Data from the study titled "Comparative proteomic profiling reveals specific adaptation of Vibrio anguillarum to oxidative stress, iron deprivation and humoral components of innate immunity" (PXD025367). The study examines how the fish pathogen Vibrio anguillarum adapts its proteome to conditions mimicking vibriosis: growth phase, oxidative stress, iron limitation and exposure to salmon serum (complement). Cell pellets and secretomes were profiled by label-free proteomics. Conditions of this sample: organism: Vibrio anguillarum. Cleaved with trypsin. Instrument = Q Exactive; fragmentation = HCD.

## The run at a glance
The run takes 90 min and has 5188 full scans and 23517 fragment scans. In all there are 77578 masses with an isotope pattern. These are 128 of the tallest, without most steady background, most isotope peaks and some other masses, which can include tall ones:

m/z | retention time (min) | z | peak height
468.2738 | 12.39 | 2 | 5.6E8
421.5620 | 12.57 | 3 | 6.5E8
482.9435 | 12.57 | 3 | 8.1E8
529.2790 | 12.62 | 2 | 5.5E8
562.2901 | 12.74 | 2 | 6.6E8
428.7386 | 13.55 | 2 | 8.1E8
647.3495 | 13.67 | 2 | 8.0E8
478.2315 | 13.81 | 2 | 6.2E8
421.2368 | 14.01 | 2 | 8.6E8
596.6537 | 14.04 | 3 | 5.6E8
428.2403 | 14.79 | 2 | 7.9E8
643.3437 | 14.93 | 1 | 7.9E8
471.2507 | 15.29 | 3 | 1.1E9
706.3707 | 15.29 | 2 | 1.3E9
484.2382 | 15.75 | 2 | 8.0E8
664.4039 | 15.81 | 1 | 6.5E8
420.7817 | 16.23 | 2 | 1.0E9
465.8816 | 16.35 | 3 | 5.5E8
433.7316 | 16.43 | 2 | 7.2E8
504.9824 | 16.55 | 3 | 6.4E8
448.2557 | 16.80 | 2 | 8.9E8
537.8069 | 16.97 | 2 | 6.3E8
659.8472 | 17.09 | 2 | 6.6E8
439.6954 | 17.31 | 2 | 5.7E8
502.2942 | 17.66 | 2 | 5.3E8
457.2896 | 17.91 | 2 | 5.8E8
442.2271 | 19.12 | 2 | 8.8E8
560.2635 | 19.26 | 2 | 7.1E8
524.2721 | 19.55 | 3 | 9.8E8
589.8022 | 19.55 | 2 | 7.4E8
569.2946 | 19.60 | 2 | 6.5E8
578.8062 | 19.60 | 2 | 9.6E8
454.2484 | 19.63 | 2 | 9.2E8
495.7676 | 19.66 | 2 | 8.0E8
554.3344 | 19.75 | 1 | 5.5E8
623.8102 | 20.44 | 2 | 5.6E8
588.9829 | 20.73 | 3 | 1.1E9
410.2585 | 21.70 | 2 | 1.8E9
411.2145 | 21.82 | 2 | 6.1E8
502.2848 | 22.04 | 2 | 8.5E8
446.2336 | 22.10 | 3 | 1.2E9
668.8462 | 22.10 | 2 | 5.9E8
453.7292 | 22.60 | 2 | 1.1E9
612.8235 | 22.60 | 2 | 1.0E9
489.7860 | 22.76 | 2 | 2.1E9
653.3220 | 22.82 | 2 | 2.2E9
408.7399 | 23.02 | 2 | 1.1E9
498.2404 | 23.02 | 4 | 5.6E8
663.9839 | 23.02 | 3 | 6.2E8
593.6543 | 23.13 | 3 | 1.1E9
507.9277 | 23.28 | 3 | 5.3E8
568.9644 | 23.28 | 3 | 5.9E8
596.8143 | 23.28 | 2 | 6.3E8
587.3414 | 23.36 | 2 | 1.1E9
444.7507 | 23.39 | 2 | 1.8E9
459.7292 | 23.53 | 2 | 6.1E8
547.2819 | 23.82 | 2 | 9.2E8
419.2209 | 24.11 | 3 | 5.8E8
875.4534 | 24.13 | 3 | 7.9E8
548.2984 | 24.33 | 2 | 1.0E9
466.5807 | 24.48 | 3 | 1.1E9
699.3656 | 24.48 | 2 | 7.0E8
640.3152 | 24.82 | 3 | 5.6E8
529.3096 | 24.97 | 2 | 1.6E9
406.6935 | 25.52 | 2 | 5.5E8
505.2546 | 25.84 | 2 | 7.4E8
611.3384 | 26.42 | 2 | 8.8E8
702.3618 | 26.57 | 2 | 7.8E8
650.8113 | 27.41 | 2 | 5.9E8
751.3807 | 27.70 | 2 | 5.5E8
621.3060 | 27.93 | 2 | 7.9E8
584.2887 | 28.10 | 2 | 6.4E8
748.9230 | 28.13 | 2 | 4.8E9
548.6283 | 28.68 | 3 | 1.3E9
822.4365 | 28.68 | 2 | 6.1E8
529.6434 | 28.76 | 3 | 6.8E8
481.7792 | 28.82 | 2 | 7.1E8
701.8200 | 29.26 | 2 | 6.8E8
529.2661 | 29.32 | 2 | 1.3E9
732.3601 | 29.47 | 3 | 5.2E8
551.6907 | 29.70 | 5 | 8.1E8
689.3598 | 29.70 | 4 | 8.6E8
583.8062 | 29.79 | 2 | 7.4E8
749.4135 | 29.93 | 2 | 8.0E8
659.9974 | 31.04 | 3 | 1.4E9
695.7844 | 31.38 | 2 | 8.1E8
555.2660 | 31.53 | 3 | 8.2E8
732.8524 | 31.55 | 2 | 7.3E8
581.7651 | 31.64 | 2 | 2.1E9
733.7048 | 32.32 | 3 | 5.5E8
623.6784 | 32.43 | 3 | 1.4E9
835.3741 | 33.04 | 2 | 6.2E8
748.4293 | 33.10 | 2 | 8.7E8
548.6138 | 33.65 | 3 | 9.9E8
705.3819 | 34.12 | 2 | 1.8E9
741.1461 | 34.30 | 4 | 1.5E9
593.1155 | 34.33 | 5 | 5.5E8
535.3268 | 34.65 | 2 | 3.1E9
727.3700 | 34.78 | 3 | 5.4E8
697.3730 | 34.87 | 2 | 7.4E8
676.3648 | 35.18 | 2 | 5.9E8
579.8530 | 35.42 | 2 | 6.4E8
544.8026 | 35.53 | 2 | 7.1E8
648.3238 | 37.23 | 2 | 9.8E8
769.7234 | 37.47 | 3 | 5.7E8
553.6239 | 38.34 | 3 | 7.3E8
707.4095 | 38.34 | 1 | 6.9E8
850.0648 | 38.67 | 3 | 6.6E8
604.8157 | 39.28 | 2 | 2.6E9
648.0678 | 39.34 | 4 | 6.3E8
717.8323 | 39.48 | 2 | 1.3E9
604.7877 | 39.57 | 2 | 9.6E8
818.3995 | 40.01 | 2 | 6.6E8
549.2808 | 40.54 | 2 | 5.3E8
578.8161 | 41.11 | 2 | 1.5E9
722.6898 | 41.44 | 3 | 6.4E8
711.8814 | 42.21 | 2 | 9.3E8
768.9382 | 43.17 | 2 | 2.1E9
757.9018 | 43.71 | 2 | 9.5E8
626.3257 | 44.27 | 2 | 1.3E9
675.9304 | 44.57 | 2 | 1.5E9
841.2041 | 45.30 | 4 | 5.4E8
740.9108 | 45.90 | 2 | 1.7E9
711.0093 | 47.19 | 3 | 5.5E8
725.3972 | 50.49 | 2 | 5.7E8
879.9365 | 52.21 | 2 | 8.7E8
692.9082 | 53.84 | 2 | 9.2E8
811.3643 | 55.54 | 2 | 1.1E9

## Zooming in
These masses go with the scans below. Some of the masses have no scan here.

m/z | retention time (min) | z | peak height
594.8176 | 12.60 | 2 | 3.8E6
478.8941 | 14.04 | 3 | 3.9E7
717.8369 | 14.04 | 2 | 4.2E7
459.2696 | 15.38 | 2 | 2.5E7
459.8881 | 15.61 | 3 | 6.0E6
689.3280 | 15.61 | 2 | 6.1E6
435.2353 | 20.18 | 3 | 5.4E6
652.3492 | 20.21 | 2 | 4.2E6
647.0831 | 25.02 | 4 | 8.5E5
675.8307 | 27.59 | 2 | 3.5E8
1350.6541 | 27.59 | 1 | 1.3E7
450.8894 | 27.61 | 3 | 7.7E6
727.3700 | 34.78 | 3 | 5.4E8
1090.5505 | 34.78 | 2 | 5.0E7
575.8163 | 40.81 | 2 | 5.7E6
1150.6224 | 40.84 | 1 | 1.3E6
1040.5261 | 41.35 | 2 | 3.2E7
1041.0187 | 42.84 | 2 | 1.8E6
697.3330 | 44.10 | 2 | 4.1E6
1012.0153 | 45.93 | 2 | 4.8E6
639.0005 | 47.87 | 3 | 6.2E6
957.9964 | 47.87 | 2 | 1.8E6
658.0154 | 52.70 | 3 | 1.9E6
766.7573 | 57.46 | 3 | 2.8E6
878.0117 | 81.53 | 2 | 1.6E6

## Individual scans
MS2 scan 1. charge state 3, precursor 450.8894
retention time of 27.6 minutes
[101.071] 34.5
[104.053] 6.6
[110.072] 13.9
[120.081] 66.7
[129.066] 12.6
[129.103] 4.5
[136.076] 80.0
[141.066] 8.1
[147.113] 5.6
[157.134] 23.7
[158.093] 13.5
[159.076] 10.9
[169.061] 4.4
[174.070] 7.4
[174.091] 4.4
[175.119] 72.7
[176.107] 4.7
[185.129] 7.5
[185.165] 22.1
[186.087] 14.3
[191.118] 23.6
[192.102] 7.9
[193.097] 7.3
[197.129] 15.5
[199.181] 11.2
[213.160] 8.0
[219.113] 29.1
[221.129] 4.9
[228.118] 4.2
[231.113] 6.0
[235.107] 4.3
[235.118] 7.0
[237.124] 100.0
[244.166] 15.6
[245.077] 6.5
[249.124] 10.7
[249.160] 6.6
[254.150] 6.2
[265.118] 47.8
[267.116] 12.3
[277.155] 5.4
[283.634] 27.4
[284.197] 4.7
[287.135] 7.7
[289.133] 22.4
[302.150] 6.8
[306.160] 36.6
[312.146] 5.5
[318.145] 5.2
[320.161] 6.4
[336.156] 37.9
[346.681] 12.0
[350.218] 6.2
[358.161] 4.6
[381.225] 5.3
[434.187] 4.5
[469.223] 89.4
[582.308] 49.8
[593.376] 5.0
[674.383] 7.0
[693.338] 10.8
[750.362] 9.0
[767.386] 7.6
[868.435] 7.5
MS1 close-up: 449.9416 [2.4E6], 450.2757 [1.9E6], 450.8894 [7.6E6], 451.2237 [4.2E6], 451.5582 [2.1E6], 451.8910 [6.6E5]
Ion assignments: y1+ 175.119, y2+ 306.160, y3+ 469.223, y3++ 235.118, y4+ 582.308, y6+ 767.386, y7+ 868.435, b2+ 265.118, b3+ 336.156, y1-NH3+ 158.093, y2-NH3+ 289.133, y5-NH3+ 693.338, y6-NH3+ 750.362, b3-H2O+ 318.145, a2+ 237.124, internal TG-H2O 141.066, internal TG 159.076, internal GQ 186.087, internal AF-CO 191.118, internal AF 219.113, internal FT-CO 221.129, internal FT-H2O 231.113, internal YA 235.107, internal FT 249.124, internal IY-CO 249.160, internal IY 277.155, internal TGQ 287.135, internal AFT-H2O 302.150, internal AFT 320.161, immonium Q 101.071, immonium M 104.053, immonium F 120.081, immonium Y 136.076
Ranking:
* TYAFTGQIYMR - 0.99

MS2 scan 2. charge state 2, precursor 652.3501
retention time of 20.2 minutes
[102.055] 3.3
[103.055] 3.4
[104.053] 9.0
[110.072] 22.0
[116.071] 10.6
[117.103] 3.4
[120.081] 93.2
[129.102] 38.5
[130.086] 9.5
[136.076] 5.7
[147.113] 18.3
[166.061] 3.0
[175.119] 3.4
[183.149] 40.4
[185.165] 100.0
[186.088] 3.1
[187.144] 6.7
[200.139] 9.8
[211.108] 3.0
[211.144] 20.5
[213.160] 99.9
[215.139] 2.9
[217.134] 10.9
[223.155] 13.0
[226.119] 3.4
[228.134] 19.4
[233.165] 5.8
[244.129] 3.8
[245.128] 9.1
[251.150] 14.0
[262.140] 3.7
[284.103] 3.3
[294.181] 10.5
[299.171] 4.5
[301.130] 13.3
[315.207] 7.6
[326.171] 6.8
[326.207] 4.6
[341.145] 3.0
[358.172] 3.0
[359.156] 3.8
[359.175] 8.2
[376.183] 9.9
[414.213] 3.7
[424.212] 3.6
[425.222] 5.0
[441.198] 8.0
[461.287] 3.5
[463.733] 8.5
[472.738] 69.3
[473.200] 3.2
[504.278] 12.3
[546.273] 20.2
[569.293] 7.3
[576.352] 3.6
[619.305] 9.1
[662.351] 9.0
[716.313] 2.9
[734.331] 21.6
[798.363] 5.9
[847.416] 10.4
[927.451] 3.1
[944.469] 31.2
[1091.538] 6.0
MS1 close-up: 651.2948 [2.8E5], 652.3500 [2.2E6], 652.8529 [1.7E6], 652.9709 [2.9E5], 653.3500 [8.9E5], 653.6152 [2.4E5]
Ion assignments: y1+ 147.113, y2+ 262.140, y3+ 376.183, y4+ 504.278, y5+ 619.305, y6+ 734.331, y7+ 847.416, y7++ 424.212, y8+ 944.469, y8++ 472.738, y9+ 1091.538, y9++ 546.273, b2+ 213.160, y1-H2O+ 129.102, y1-NH3+ 130.086, y2-H2O+ 244.129, y3-H2O+ 358.172, y3-NH3+ 359.156, y8-NH3+ 927.451, y8-H2O++ 463.733, a2+ 185.165, internal PI-CO 183.149, internal PI 211.144, internal FP-CO 217.134, internal FP 245.128, internal PID 326.171, internal PIDD 441.198, internal DDKN 473.200, internal PIDDK 569.293, immonium F 120.081
Ranking:
* VLFPIDDKNDK - 0.99

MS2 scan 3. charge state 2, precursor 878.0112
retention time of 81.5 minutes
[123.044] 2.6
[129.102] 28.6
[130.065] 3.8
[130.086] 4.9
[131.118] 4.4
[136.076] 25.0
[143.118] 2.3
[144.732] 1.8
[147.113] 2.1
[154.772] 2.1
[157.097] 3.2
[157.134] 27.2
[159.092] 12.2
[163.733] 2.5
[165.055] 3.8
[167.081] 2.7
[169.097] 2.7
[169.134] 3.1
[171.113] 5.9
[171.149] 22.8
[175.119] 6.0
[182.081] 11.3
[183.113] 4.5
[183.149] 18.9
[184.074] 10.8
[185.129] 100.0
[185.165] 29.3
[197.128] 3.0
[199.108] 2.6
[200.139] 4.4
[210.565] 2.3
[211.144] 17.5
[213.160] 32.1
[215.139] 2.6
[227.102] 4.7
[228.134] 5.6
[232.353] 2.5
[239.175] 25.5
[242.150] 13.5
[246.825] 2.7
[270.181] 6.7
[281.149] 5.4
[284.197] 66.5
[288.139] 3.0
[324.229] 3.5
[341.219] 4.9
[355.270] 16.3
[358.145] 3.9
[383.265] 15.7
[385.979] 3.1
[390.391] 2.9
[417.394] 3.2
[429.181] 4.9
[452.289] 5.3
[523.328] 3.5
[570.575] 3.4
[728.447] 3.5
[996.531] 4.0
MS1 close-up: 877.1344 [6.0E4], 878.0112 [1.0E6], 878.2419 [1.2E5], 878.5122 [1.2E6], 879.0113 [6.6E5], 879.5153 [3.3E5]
Ion assignments: y1+ 182.081, y2+ 281.149, b2+ 185.129, b3+ 284.197, b4+ 383.265, a2+ 157.134, a4+ 355.270, internal AV-CO 143.118, internal AP 169.097, internal VP-CO 169.134, internal AV 171.113, internal PL-CO 183.149, internal VL-CO 185.165, internal VP 197.128, internal PE-CO 199.108, internal QV-CO 200.139, internal PL 211.144, internal VL 213.160, internal PE 227.102, internal QV 228.134, internal LQ 242.150, internal AVV 270.181, internal PLL 324.229, internal LQV 341.219, internal PEM 358.145, internal PEMA 429.181, internal PLLQ 452.289, immonium Y 136.076
Ranking:
* LAVVPEMAPLLQVLVY - 0.40

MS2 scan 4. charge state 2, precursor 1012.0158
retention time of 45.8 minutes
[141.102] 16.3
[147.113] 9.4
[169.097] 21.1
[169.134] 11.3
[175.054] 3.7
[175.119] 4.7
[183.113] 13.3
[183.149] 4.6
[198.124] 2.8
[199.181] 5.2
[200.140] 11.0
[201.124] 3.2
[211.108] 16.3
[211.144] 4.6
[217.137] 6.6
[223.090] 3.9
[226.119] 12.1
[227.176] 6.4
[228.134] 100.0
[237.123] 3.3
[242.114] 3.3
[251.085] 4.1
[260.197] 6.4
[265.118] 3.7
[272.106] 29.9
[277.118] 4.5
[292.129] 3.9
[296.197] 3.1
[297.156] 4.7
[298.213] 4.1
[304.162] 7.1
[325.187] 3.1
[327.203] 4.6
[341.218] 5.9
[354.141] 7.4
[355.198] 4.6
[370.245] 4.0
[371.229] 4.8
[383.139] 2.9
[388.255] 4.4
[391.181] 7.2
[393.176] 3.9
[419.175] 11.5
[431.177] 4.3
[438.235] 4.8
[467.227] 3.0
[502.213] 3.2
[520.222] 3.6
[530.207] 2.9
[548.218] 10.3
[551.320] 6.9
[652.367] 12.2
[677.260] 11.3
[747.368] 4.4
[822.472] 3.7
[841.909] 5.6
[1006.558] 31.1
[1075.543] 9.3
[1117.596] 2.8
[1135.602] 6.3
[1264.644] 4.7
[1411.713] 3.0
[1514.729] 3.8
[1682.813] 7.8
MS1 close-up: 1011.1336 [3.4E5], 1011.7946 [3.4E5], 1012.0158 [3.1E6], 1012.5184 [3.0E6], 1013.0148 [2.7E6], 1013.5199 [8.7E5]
Ion assignments: y1+ 147.113, y2+ 260.197, y3+ 388.255, y4+ 551.320, y5+ 652.367, y7+ 822.472, y9+ 1006.558, y10+ 1135.602, y11+ 1264.644, y12+ 1411.713, y13+ 1514.729, y15+ 1682.813, y15++ 841.909, b2+ 228.134, b3+ 341.218, y3-H2O+ 370.245, y3-NH3+ 371.229, y10-H2O+ 1117.596, b2-NH3+ 211.108, a2+ 200.140, internal PA-CO 141.102, internal PA 169.097, internal AC 175.054, internal IP-CO 183.149, internal IP 211.144, internal CF-CO 223.090, internal TY-CO 237.123, internal PSG 242.114, internal CF 251.085, internal TY 265.118, internal PAC 272.106, internal FE 277.118, internal YQ 292.129, internal NIP 325.187, internal PSGI 355.198, internal TYQ 393.176, internal PACF 419.175, internal PACFE 548.218, internal PACFEE 677.260
Ranking:
* LNIPACFEEPSGITYQLK - 0.99

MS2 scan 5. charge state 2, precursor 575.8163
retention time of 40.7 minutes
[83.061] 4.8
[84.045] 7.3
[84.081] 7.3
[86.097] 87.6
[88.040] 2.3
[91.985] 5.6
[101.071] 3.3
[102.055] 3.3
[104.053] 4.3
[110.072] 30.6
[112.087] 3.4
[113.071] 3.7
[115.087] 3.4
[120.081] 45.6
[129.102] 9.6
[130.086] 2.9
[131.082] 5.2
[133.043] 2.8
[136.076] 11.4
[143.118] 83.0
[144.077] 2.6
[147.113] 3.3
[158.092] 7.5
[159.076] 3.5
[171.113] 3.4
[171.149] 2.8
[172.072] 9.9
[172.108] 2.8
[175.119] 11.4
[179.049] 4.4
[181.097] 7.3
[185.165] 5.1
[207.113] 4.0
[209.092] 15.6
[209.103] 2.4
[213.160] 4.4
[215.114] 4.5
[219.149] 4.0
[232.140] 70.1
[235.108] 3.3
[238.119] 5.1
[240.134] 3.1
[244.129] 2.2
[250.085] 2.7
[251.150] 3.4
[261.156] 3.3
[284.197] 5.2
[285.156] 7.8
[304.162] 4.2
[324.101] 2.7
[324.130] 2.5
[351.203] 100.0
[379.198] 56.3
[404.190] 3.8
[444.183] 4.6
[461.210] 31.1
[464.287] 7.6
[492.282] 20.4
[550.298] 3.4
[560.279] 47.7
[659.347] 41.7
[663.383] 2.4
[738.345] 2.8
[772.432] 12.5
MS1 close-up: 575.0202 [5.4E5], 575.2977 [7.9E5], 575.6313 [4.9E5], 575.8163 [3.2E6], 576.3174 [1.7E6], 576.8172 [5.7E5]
Ion assignments: y1+ 175.119, y2+ 232.140, y4+ 404.190, y5+ 461.210, y6+ 560.279, y7+ 659.347, y8+ 772.432, b2+ 209.092, b4+ 379.198, b5+ 492.282, y1-NH3+ 158.092, y2-NH3+ 215.114, y5-NH3+ 444.183, a1+ 84.045, a2+ 181.097, a3+ 238.119, a4+ 351.203, a5+ 464.287, internal GL-CO 143.118, internal GL 171.113, internal LV-CO 185.165, internal LV 213.160, internal GLL 284.197, immonium L/I 86.097, immonium D 88.040, immonium Q 101.071, immonium R-NH3 112.087
Ranking:
* [-17.0265]-QPGLLVVGGDGR - 0.99

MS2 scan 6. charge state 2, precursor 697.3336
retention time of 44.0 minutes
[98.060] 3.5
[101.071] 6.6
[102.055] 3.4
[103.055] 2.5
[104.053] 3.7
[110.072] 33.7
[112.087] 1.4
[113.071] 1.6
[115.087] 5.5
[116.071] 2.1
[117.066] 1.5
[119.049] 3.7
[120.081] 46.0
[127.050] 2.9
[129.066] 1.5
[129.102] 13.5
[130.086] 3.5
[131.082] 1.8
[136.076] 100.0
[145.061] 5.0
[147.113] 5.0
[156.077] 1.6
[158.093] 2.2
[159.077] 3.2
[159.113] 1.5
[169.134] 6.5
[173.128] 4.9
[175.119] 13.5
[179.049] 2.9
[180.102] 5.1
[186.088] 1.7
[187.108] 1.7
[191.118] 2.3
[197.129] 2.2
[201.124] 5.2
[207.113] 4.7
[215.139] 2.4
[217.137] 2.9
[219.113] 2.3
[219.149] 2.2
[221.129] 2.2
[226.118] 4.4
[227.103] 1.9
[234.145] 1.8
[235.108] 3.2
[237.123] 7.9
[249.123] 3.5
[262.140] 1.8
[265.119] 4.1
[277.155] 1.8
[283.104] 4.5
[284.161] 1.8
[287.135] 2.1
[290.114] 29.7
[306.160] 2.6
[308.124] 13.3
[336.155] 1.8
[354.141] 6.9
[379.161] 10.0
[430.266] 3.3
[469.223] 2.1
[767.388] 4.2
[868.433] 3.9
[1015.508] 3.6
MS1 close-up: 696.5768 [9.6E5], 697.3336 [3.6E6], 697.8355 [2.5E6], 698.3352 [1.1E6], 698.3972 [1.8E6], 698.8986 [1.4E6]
Against scan 1, this peptide measures about 43.01 Da heavier. Recurring here: that scan's y1+, y2+, y3+, y6+ and y7+. Shifted by that mass: scan 1's b2+ to 308.124, b3+ to 379.161.
Ion assignments: y1+ 175.119, y2+ 306.160, y3+ 469.223, y6+ 767.388, y7+ 868.433, y8+ 1015.508, b1+ 145.061, b2+ 308.124, b3+ 379.161, y1-NH3+ 158.093, b2-H2O+ 290.114, a1+ 117.066, internal TG-CO 131.082, internal TG 159.077, internal GQ 186.088, internal AF-CO 191.118, internal YA-CO 207.113, internal AF 219.113, internal FT-CO 221.129, internal YA 235.108, internal FT 249.123, internal IY 277.155, internal TGQ 287.135, immonium Q 101.071, immonium M 104.053, immonium R-NH3 112.087, immonium F 120.081, immonium Y 136.076
Ranking:
* [+43.0058]-TYAFTGQIYMR - 0.90

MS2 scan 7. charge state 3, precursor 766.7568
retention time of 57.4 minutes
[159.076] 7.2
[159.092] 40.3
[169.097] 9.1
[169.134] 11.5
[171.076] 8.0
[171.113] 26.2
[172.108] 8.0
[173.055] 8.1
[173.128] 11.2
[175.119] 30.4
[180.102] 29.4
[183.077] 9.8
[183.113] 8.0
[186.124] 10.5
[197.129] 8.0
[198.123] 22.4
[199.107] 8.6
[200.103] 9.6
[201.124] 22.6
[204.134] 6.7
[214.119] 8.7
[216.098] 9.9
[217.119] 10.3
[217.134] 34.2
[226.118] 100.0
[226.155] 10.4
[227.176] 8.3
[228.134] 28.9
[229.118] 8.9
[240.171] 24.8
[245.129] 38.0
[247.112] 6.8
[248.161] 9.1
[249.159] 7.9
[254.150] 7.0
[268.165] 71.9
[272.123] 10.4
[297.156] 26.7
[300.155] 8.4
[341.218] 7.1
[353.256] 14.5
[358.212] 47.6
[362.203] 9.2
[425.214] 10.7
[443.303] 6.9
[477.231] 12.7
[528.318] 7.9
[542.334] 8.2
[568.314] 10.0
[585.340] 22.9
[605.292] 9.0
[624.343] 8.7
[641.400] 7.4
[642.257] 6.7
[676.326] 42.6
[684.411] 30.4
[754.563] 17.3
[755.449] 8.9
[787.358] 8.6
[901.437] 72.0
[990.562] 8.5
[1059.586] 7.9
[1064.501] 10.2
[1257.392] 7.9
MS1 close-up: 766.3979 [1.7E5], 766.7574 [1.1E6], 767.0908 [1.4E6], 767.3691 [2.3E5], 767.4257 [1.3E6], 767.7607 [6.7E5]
Ion assignments: y2+ 248.161, y3+ 362.203, y4+ 477.231, y5+ 605.292, y6+ 676.326, y8+ 901.437, y9+ 1064.501, b2+ 171.113, b3+ 268.165, b5+ 528.318, b6+ 641.400, b7+ 755.449, y7-NH3+ 787.358, a3+ 240.171, internal VPG 254.150, internal PQA 297.156, internal LLN 341.218, internal PFL 358.212, internal PQAQ 425.214, internal PFLLN 585.340, internal PFLLNV 684.411
Ranking:
* VAPFLLNVPGLLYPQAQDNTK - 0.99

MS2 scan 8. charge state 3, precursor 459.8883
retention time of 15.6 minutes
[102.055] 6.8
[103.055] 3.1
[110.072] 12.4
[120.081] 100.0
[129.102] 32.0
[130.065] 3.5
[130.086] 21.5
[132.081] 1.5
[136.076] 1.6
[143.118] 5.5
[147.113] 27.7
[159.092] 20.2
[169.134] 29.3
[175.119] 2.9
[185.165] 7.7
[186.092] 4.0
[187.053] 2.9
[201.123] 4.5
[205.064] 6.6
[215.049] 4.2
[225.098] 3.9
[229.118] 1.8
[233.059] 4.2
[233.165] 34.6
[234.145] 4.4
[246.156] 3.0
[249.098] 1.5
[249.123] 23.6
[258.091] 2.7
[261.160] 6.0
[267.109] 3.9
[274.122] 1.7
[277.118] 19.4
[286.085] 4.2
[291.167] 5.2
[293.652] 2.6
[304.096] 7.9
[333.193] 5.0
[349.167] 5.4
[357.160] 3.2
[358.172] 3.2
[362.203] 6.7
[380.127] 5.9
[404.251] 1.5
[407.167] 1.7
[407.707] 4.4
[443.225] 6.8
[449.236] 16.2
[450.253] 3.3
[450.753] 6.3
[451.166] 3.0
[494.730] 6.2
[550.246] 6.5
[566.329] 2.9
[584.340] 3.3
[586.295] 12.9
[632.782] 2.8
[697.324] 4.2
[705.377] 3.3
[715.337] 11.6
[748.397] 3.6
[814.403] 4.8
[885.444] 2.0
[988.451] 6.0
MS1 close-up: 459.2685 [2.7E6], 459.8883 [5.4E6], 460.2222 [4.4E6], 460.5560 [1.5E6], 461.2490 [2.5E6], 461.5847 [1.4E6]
Ion assignments: y1+ 147.113, y2+ 234.145, y3+ 291.167, y4+ 362.203, y5+ 449.236, y6+ 586.295, y6++ 293.652, y7+ 715.337, y7++ 358.172, y8+ 814.403, y8++ 407.707, y9+ 885.444, y9++ 443.225, y10+ 988.451, y10++ 494.730, y12++ 632.782, b2+ 261.160, y1-H2O+ 129.102, y1-NH3+ 130.086, y7-H2O+ 697.324, y7-H2O++ 349.167, y11-H2O++ 550.246, a2+ 233.165, internal VE-CO 201.123, internal EC-CO 205.064, internal EC-H2O 215.049, internal HS 225.098, internal VE 229.118, internal EC 233.059, internal EH-H2O 249.098, internal FE-CO 249.123, internal EH 267.109, internal CAV 274.122, internal FE 277.118, internal ECA-H2O 286.085, internal ECA 304.096, internal FEC 380.127, internal FECA 451.166, immonium E 102.055, immonium H 110.072, immonium F 120.081
Ranking:
* IFECAVEHSAGSK - 0.99

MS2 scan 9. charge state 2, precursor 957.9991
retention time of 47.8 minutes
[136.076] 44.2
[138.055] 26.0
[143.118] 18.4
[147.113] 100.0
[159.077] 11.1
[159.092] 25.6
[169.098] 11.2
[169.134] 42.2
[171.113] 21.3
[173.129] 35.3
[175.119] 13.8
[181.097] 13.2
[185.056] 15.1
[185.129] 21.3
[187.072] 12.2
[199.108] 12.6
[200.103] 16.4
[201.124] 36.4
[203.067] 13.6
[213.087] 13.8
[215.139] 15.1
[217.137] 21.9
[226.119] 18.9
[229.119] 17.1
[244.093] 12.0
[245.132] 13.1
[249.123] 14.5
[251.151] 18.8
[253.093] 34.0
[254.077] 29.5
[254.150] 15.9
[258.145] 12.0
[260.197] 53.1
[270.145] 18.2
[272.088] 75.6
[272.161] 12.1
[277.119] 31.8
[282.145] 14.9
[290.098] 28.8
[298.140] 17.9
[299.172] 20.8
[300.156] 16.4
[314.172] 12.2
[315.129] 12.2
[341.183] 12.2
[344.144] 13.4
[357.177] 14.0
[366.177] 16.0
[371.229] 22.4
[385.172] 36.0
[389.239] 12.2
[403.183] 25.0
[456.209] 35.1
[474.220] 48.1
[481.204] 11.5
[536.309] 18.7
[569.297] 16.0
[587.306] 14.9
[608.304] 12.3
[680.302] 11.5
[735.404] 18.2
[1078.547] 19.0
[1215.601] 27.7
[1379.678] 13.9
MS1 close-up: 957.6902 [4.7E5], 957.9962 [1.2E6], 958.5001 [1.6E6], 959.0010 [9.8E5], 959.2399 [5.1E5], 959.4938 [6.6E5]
Ion assignments: y1+ 147.113, y2+ 260.197, y3+ 389.239, y4+ 536.309, y6+ 735.404, y9+ 1078.547, y10+ 1215.601, y10++ 608.304, b2+ 203.067, b3+ 290.098, b4+ 403.183, b5+ 474.220, b6+ 587.306, b13+ 1379.678, y3-H2O+ 371.229, b2-H2O+ 185.056, b3-H2O+ 272.088, b4-H2O+ 385.172, b5-H2O+ 456.209, b6-H2O+ 569.297, internal DA-CO 159.077, internal SI-CO 173.129, internal IA 185.129, internal DA 187.072, internal AQ 200.103, internal SI 201.124, internal DI 229.119, internal FE-CO 249.123, internal LH 251.151, internal HD 253.093, internal SIA-H2O 254.150, internal SIA 272.161, internal FE 277.119, internal IDA 300.156, internal DAQ 315.129, internal DID 344.144, internal LHD 366.177, internal HDID 481.204
Ranking:
* DSSIALLHDIDAQFEIK - 0.99

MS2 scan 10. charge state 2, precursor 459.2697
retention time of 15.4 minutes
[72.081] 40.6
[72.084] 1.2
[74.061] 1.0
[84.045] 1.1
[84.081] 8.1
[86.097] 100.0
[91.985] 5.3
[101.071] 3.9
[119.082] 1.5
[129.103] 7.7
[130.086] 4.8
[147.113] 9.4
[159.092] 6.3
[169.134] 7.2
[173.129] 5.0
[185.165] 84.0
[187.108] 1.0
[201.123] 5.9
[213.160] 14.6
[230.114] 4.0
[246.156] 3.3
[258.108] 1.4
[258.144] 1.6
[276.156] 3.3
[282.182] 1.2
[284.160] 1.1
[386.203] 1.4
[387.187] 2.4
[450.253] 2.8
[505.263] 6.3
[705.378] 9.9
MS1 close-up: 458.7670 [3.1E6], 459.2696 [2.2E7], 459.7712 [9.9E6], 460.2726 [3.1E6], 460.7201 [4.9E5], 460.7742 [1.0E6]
Ion assignments: y1+ 147.113, y2+ 276.156, y4+ 505.263, y6+ 705.378, b2+ 213.160, y1-H2O+ 129.103, y1-NH3+ 130.086, y2-H2O+ 258.144, y3-H2O+ 386.203, y3-NH3+ 387.187, b3-H2O+ 282.182, a2+ 185.165, internal SL-CO 173.129, internal VS 187.108, internal SL 201.123, internal TQ 230.114, internal QE 258.108, immonium V 72.081, immonium T 74.061, immonium E-H2O 84.045, immonium K-NH3 84.081, immonium L/I 86.097, immonium Q 101.071
Ranking:
* LVSLTQEK - 0.95

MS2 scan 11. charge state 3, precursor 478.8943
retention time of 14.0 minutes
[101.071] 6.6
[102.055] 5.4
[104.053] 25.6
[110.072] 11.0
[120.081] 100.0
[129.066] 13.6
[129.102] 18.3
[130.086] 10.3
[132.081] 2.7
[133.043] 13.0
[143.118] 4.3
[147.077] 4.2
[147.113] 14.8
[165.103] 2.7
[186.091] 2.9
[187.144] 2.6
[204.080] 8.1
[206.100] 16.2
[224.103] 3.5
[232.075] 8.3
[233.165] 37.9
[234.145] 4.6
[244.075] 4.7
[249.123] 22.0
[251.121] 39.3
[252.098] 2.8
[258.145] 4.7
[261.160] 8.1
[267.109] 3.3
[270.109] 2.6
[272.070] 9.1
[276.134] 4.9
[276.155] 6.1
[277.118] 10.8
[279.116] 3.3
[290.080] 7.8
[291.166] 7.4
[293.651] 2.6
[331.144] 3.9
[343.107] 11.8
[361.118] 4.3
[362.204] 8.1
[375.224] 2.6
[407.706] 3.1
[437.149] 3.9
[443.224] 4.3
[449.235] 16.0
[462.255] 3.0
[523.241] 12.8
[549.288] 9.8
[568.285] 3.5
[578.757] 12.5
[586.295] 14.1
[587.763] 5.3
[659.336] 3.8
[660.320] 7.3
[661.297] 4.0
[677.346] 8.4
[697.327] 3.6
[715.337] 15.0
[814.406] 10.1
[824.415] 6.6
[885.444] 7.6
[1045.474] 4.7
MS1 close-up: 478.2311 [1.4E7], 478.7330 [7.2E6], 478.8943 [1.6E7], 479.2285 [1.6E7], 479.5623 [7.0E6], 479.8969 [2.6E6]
Relative to scan 8, the neutral mass is about 57.02 Da heavier. Recurring here: scan 8's y5+, y6+, y6++, y7+, y8+, y8++, y9+ and y9++. Moved by the same mass, divided by the ion's charge: that scan's y10+ to 1045.474, y10++ to 523.241, y12++ to 661.297.
Ion assignments: y1+ 147.113, y2+ 234.145, y3+ 291.166, y4+ 362.204, y5+ 449.235, y6+ 586.295, y6++ 293.651, y7+ 715.337, y8+ 814.406, y8++ 407.706, y9+ 885.444, y9++ 443.224, y10+ 1045.474, y10++ 523.241, y11++ 587.763, y12++ 661.297, b2+ 261.160, y1-H2O+ 129.102, y1-NH3+ 130.086, y6-H2O+ 568.285, y7-H2O+ 697.327, y11-H2O++ 578.757, a2+ 233.165, internal AG-CO 101.071, internal AG 129.066, internal C[+57.0215]A-CO 204.080, internal C[+57.0215]A 232.075, internal FE-CO 249.123, internal EH 267.109, internal EC[+57.0215]-H2O 272.070, internal FE 277.118, internal EC[+57.0215] 290.080, internal C[+57.0215]AV 331.144, internal EC[+57.0215]A-H2O 343.107, internal EC[+57.0215]A 361.118, internal FEC[+57.0215] 437.149, immonium E 102.055, immonium H 110.072, immonium F 120.081, immonium C(cam) 133.043
Ranking:
* IFEC[+57.0215]AVEHSAGSK - 0.99

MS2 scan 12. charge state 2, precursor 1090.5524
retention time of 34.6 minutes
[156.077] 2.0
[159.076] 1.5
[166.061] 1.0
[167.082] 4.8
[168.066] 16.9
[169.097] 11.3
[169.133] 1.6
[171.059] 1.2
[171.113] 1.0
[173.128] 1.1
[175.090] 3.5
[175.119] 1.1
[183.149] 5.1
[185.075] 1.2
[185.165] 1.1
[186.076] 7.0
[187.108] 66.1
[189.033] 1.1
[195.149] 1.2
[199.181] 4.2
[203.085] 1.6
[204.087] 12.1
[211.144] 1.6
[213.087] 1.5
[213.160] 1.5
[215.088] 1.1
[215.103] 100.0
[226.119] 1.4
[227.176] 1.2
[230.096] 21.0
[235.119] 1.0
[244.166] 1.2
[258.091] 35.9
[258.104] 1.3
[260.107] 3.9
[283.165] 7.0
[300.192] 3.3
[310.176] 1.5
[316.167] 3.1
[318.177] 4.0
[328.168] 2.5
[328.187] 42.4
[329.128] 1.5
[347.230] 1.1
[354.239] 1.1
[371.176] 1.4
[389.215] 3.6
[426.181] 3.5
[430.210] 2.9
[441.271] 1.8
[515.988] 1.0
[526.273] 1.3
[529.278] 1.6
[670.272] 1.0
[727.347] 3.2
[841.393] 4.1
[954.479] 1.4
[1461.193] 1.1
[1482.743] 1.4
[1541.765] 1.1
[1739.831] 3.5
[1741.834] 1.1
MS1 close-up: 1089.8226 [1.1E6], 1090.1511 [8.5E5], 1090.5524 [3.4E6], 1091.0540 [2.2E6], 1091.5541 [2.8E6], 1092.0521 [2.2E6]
Ion assignments: y3+ 318.177, y4+ 389.215, y5+ 526.273, y8+ 727.347, y9+ 841.393, y10+ 954.479, y15+ 1482.743, y17+ 1739.831, b2+ 215.103, b3+ 328.187, b4+ 441.271, b3-H2O+ 310.176, a2+ 187.108, a3+ 300.192, internal PA 169.097, internal LP-CO 183.149, internal VI-CO 185.165, internal IL-CO 199.181, internal LP 211.144, internal VI 213.160, internal IL 227.176, internal PC[+57.0215]-CO 230.096, internal PC[+57.0215] 258.091, internal PAF 316.167, internal C[+57.0215]PA 329.128, internal LPC[+57.0215] 371.176, internal PC[+57.0215]PA 426.181, internal PAFN 430.210, internal PAFNV 529.278
Ranking:
* DVILPC[+57.0215]PAFNVINGGSHAGNK - 0.99

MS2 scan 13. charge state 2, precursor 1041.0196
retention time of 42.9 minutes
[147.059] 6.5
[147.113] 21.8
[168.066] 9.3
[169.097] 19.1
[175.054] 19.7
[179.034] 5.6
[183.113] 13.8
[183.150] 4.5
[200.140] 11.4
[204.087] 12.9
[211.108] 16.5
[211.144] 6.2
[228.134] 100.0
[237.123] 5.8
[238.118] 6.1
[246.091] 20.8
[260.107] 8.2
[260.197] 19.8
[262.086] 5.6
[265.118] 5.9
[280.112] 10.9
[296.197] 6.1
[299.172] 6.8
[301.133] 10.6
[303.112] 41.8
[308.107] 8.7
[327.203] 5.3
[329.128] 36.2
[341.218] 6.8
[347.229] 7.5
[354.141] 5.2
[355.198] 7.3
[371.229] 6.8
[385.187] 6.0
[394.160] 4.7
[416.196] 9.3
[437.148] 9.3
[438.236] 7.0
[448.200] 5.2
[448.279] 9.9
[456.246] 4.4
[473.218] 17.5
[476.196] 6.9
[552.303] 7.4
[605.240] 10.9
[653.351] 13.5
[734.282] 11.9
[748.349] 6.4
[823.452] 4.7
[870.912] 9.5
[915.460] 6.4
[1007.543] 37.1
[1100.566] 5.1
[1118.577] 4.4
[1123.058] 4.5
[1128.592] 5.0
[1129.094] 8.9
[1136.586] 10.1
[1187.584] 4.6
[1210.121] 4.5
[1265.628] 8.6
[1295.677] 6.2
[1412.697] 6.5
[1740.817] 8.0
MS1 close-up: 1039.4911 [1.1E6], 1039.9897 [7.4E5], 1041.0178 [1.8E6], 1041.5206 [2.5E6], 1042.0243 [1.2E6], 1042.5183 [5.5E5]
Compared with scan 4, the neutral mass is about 58.01 Da heavier. The peaks in common include scan 4's b2+, b3+, y1+ and y2+. Shifted by that mass, divided by the ion's charge: that scan's y15+ to 1740.817, y15++ to 870.912.
Ion assignments: y1+ 147.113, y2+ 260.197, y4+ 552.303, y5+ 653.351, y7+ 823.452, y9+ 1007.543, y10+ 1136.586, y11+ 1265.628, y12+ 1412.697, y15+ 1740.817, y15++ 870.912, b2+ 228.134, b3+ 341.218, y3-H2O+ 371.229, y10-H2O+ 1118.577, b2-NH3+ 211.108, a2+ 200.140, internal PAC[+57.0215] 329.128, internal PSGI 355.198, internal TYQ[+0.9840] 394.160, internal C[+57.0215]FE 437.148, internal PSGIT 456.246, internal PAC[+57.0215]F 476.196, internal PAC[+57.0215]FE 605.240, internal PAC[+57.0215]FEE 734.282
Ranking:
* LNIPAC[+57.0215]FEEPSGITYQ[+0.9840]LK - 0.98

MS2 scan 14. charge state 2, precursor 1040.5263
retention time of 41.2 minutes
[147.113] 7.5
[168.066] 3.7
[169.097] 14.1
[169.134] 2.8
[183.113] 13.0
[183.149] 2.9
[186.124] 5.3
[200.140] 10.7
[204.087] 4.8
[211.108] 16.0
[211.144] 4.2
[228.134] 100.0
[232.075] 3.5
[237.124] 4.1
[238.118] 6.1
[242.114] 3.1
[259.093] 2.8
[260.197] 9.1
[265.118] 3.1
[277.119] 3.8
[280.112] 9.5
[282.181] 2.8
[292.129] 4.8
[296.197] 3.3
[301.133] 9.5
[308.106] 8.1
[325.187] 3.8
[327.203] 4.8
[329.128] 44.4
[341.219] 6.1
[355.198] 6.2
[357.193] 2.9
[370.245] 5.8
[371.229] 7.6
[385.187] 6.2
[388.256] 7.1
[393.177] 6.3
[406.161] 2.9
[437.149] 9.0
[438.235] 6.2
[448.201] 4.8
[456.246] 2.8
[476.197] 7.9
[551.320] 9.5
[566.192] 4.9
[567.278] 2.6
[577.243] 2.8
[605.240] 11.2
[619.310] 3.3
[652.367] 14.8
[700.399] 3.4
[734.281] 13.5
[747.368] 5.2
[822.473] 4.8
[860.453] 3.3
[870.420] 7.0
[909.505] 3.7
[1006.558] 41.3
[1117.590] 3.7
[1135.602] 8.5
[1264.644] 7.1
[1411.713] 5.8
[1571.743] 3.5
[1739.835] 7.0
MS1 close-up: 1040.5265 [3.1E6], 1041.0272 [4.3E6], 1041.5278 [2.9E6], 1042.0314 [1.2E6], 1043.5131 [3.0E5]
Against scan 4, this peptide measures about 57.02 Da heavier. Recurring here: that scan's y3+, y4+, y5+, y7+, y9+, y10+, y11+ and y12+. Shifted by that mass, divided by the ion's charge: scan 4's y13+ to 1571.743, y15+ to 1739.835, y15++ to 870.420.
Ion assignments: y1+ 147.113, y2+ 260.197, y3+ 388.256, y4+ 551.320, y5+ 652.367, y7+ 822.473, y8+ 909.505, y9+ 1006.558, y10+ 1135.602, y11+ 1264.644, y12+ 1411.713, y13+ 1571.743, y15+ 1739.835, y15++ 870.420, b2+ 228.134, b3+ 341.219, y3-H2O+ 370.245, y3-NH3+ 371.229, y10-H2O+ 1117.590, b2-NH3+ 211.108, a2+ 200.140, internal PA 169.097, internal IP-CO 183.149, internal IP 211.144, internal AC[+57.0215] 232.075, internal TY-CO 237.124, internal PSG 242.114, internal EE 259.093, internal TY 265.118, internal FE 277.119, internal C[+57.0215]F-CO 280.112, internal IPA 282.181, internal YQ 292.129, internal C[+57.0215]F 308.106, internal NIP 325.187, internal PAC[+57.0215] 329.128, internal PSGI 355.198, internal TYQ 393.177, internal FEE 406.161, internal C[+57.0215]FE 437.149, internal PSGIT 456.246, internal PAC[+57.0215]F 476.197, internal C[+57.0215]FEE 566.192, internal PAC[+57.0215]FE 605.240, internal PSGITY 619.310, internal PAC[+57.0215]FEE 734.281
Ranking:
* LNIPAC[+57.0215]FEEPSGITYQLK - 0.99

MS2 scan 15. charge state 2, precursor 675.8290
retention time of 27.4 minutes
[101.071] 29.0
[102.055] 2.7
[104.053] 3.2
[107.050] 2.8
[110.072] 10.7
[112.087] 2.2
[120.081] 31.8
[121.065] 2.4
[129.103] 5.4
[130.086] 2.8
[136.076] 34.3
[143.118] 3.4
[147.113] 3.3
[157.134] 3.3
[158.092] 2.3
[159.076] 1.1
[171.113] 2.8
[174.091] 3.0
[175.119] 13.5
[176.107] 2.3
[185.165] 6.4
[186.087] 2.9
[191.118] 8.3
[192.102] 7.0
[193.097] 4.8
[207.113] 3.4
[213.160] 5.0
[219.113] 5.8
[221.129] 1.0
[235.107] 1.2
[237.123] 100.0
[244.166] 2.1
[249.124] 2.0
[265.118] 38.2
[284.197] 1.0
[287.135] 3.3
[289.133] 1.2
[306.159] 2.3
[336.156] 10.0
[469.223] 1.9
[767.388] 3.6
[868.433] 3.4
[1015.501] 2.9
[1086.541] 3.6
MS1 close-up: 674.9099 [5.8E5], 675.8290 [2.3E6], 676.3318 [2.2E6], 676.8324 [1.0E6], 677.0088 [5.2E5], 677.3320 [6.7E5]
The same neutral mass as scan 1, in a different charge state and at about the same time. The peaks in common include scan 1's b2+, b3+, y1+, y2+, y3+, y6+ and y7+.
Ion assignments: y1+ 175.119, y2+ 306.159, y3+ 469.223, y6+ 767.388, y7+ 868.433, y8+ 1015.501, y9+ 1086.541, b2+ 265.118, b3+ 336.156, y1-NH3+ 158.092, y2-NH3+ 289.133, a2+ 237.123, internal TG 159.076, internal GQ 186.087, internal AF-CO 191.118, internal YA-CO 207.113, internal AF 219.113, internal FT-CO 221.129, internal YA 235.107, internal FT 249.124, internal TGQ 287.135, immonium Q 101.071, immonium M 104.053, immonium R-NH3 112.087, immonium F 120.081, immonium Y 136.076
Ranking:
* TYAFTGQIYMR - 0.99

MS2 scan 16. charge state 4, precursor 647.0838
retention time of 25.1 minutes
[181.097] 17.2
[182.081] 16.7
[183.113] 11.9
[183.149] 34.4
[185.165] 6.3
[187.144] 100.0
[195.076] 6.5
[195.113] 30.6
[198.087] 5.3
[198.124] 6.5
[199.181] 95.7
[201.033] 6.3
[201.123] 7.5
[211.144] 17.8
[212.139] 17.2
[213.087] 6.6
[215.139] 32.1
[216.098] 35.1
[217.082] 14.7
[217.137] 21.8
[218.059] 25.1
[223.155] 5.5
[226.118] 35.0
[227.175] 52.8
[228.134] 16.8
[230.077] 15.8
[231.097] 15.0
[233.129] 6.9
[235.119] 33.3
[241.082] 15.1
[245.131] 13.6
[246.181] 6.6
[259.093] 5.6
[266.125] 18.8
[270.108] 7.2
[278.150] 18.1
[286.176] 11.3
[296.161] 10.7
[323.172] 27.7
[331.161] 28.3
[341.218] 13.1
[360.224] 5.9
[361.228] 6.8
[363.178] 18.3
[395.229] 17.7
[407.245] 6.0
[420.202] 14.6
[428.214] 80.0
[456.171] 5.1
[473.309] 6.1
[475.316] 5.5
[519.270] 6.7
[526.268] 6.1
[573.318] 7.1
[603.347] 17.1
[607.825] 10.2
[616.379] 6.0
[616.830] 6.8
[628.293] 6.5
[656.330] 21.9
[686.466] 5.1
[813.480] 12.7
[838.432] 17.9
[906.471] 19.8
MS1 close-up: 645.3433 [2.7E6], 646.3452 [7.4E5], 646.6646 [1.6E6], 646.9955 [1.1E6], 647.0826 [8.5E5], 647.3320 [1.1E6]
Ion assignments: y4+ 420.202, y5+ 519.270, y6+ 656.330, y8+ 906.471, b2+ 227.175, b8+ 838.432, a2+ 199.181
Ranking:
* LILNDGPDGGQSVYHIHIHVMGGR - 0.90

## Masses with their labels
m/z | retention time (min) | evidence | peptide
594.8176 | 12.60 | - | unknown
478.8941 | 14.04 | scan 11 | IFEC[+57.0215]AVEHSAGSK
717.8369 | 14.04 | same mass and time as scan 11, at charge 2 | IFEC[+57.0215]AVEHSAGSK
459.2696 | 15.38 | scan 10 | LVSLTQEK
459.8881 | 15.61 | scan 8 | IFECAVEHSAGSK
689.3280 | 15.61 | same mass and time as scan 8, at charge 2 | IFECAVEHSAGSK
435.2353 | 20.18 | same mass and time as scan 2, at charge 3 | VLFPIDDKNDK
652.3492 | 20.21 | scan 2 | VLFPIDDKNDK
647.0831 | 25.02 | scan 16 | LILNDGPDGGQSVYHIHIHVMGGR
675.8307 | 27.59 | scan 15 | TYAFTGQIYMR
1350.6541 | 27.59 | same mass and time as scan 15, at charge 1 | TYAFTGQIYMR
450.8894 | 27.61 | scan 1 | TYAFTGQIYMR
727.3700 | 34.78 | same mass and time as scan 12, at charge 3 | DVILPC[+57.0215]PAFNVINGGSHAGNK
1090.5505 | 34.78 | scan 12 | DVILPC[+57.0215]PAFNVINGGSHAGNK
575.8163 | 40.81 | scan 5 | [-17.0265]-QPGLLVVGGDGR
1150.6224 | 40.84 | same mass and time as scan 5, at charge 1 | [-17.0265]-QPGLLVVGGDGR
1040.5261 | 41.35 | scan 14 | LNIPAC[+57.0215]FEEPSGITYQLK
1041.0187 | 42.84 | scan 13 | LNIPAC[+57.0215]FEEPSGITYQ[+0.9840]LK
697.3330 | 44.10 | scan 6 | [+43.0058]-TYAFTGQIYMR
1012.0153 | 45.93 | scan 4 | LNIPACFEEPSGITYQLK
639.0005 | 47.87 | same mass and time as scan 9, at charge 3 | DSSIALLHDIDAQFEIK
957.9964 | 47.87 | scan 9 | DSSIALLHDIDAQFEIK
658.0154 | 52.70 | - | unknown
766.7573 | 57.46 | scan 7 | VAPFLLNVPGLLYPQAQDNTK
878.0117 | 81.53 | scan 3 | LAVVPEMAPLLQVLVY (only a guess)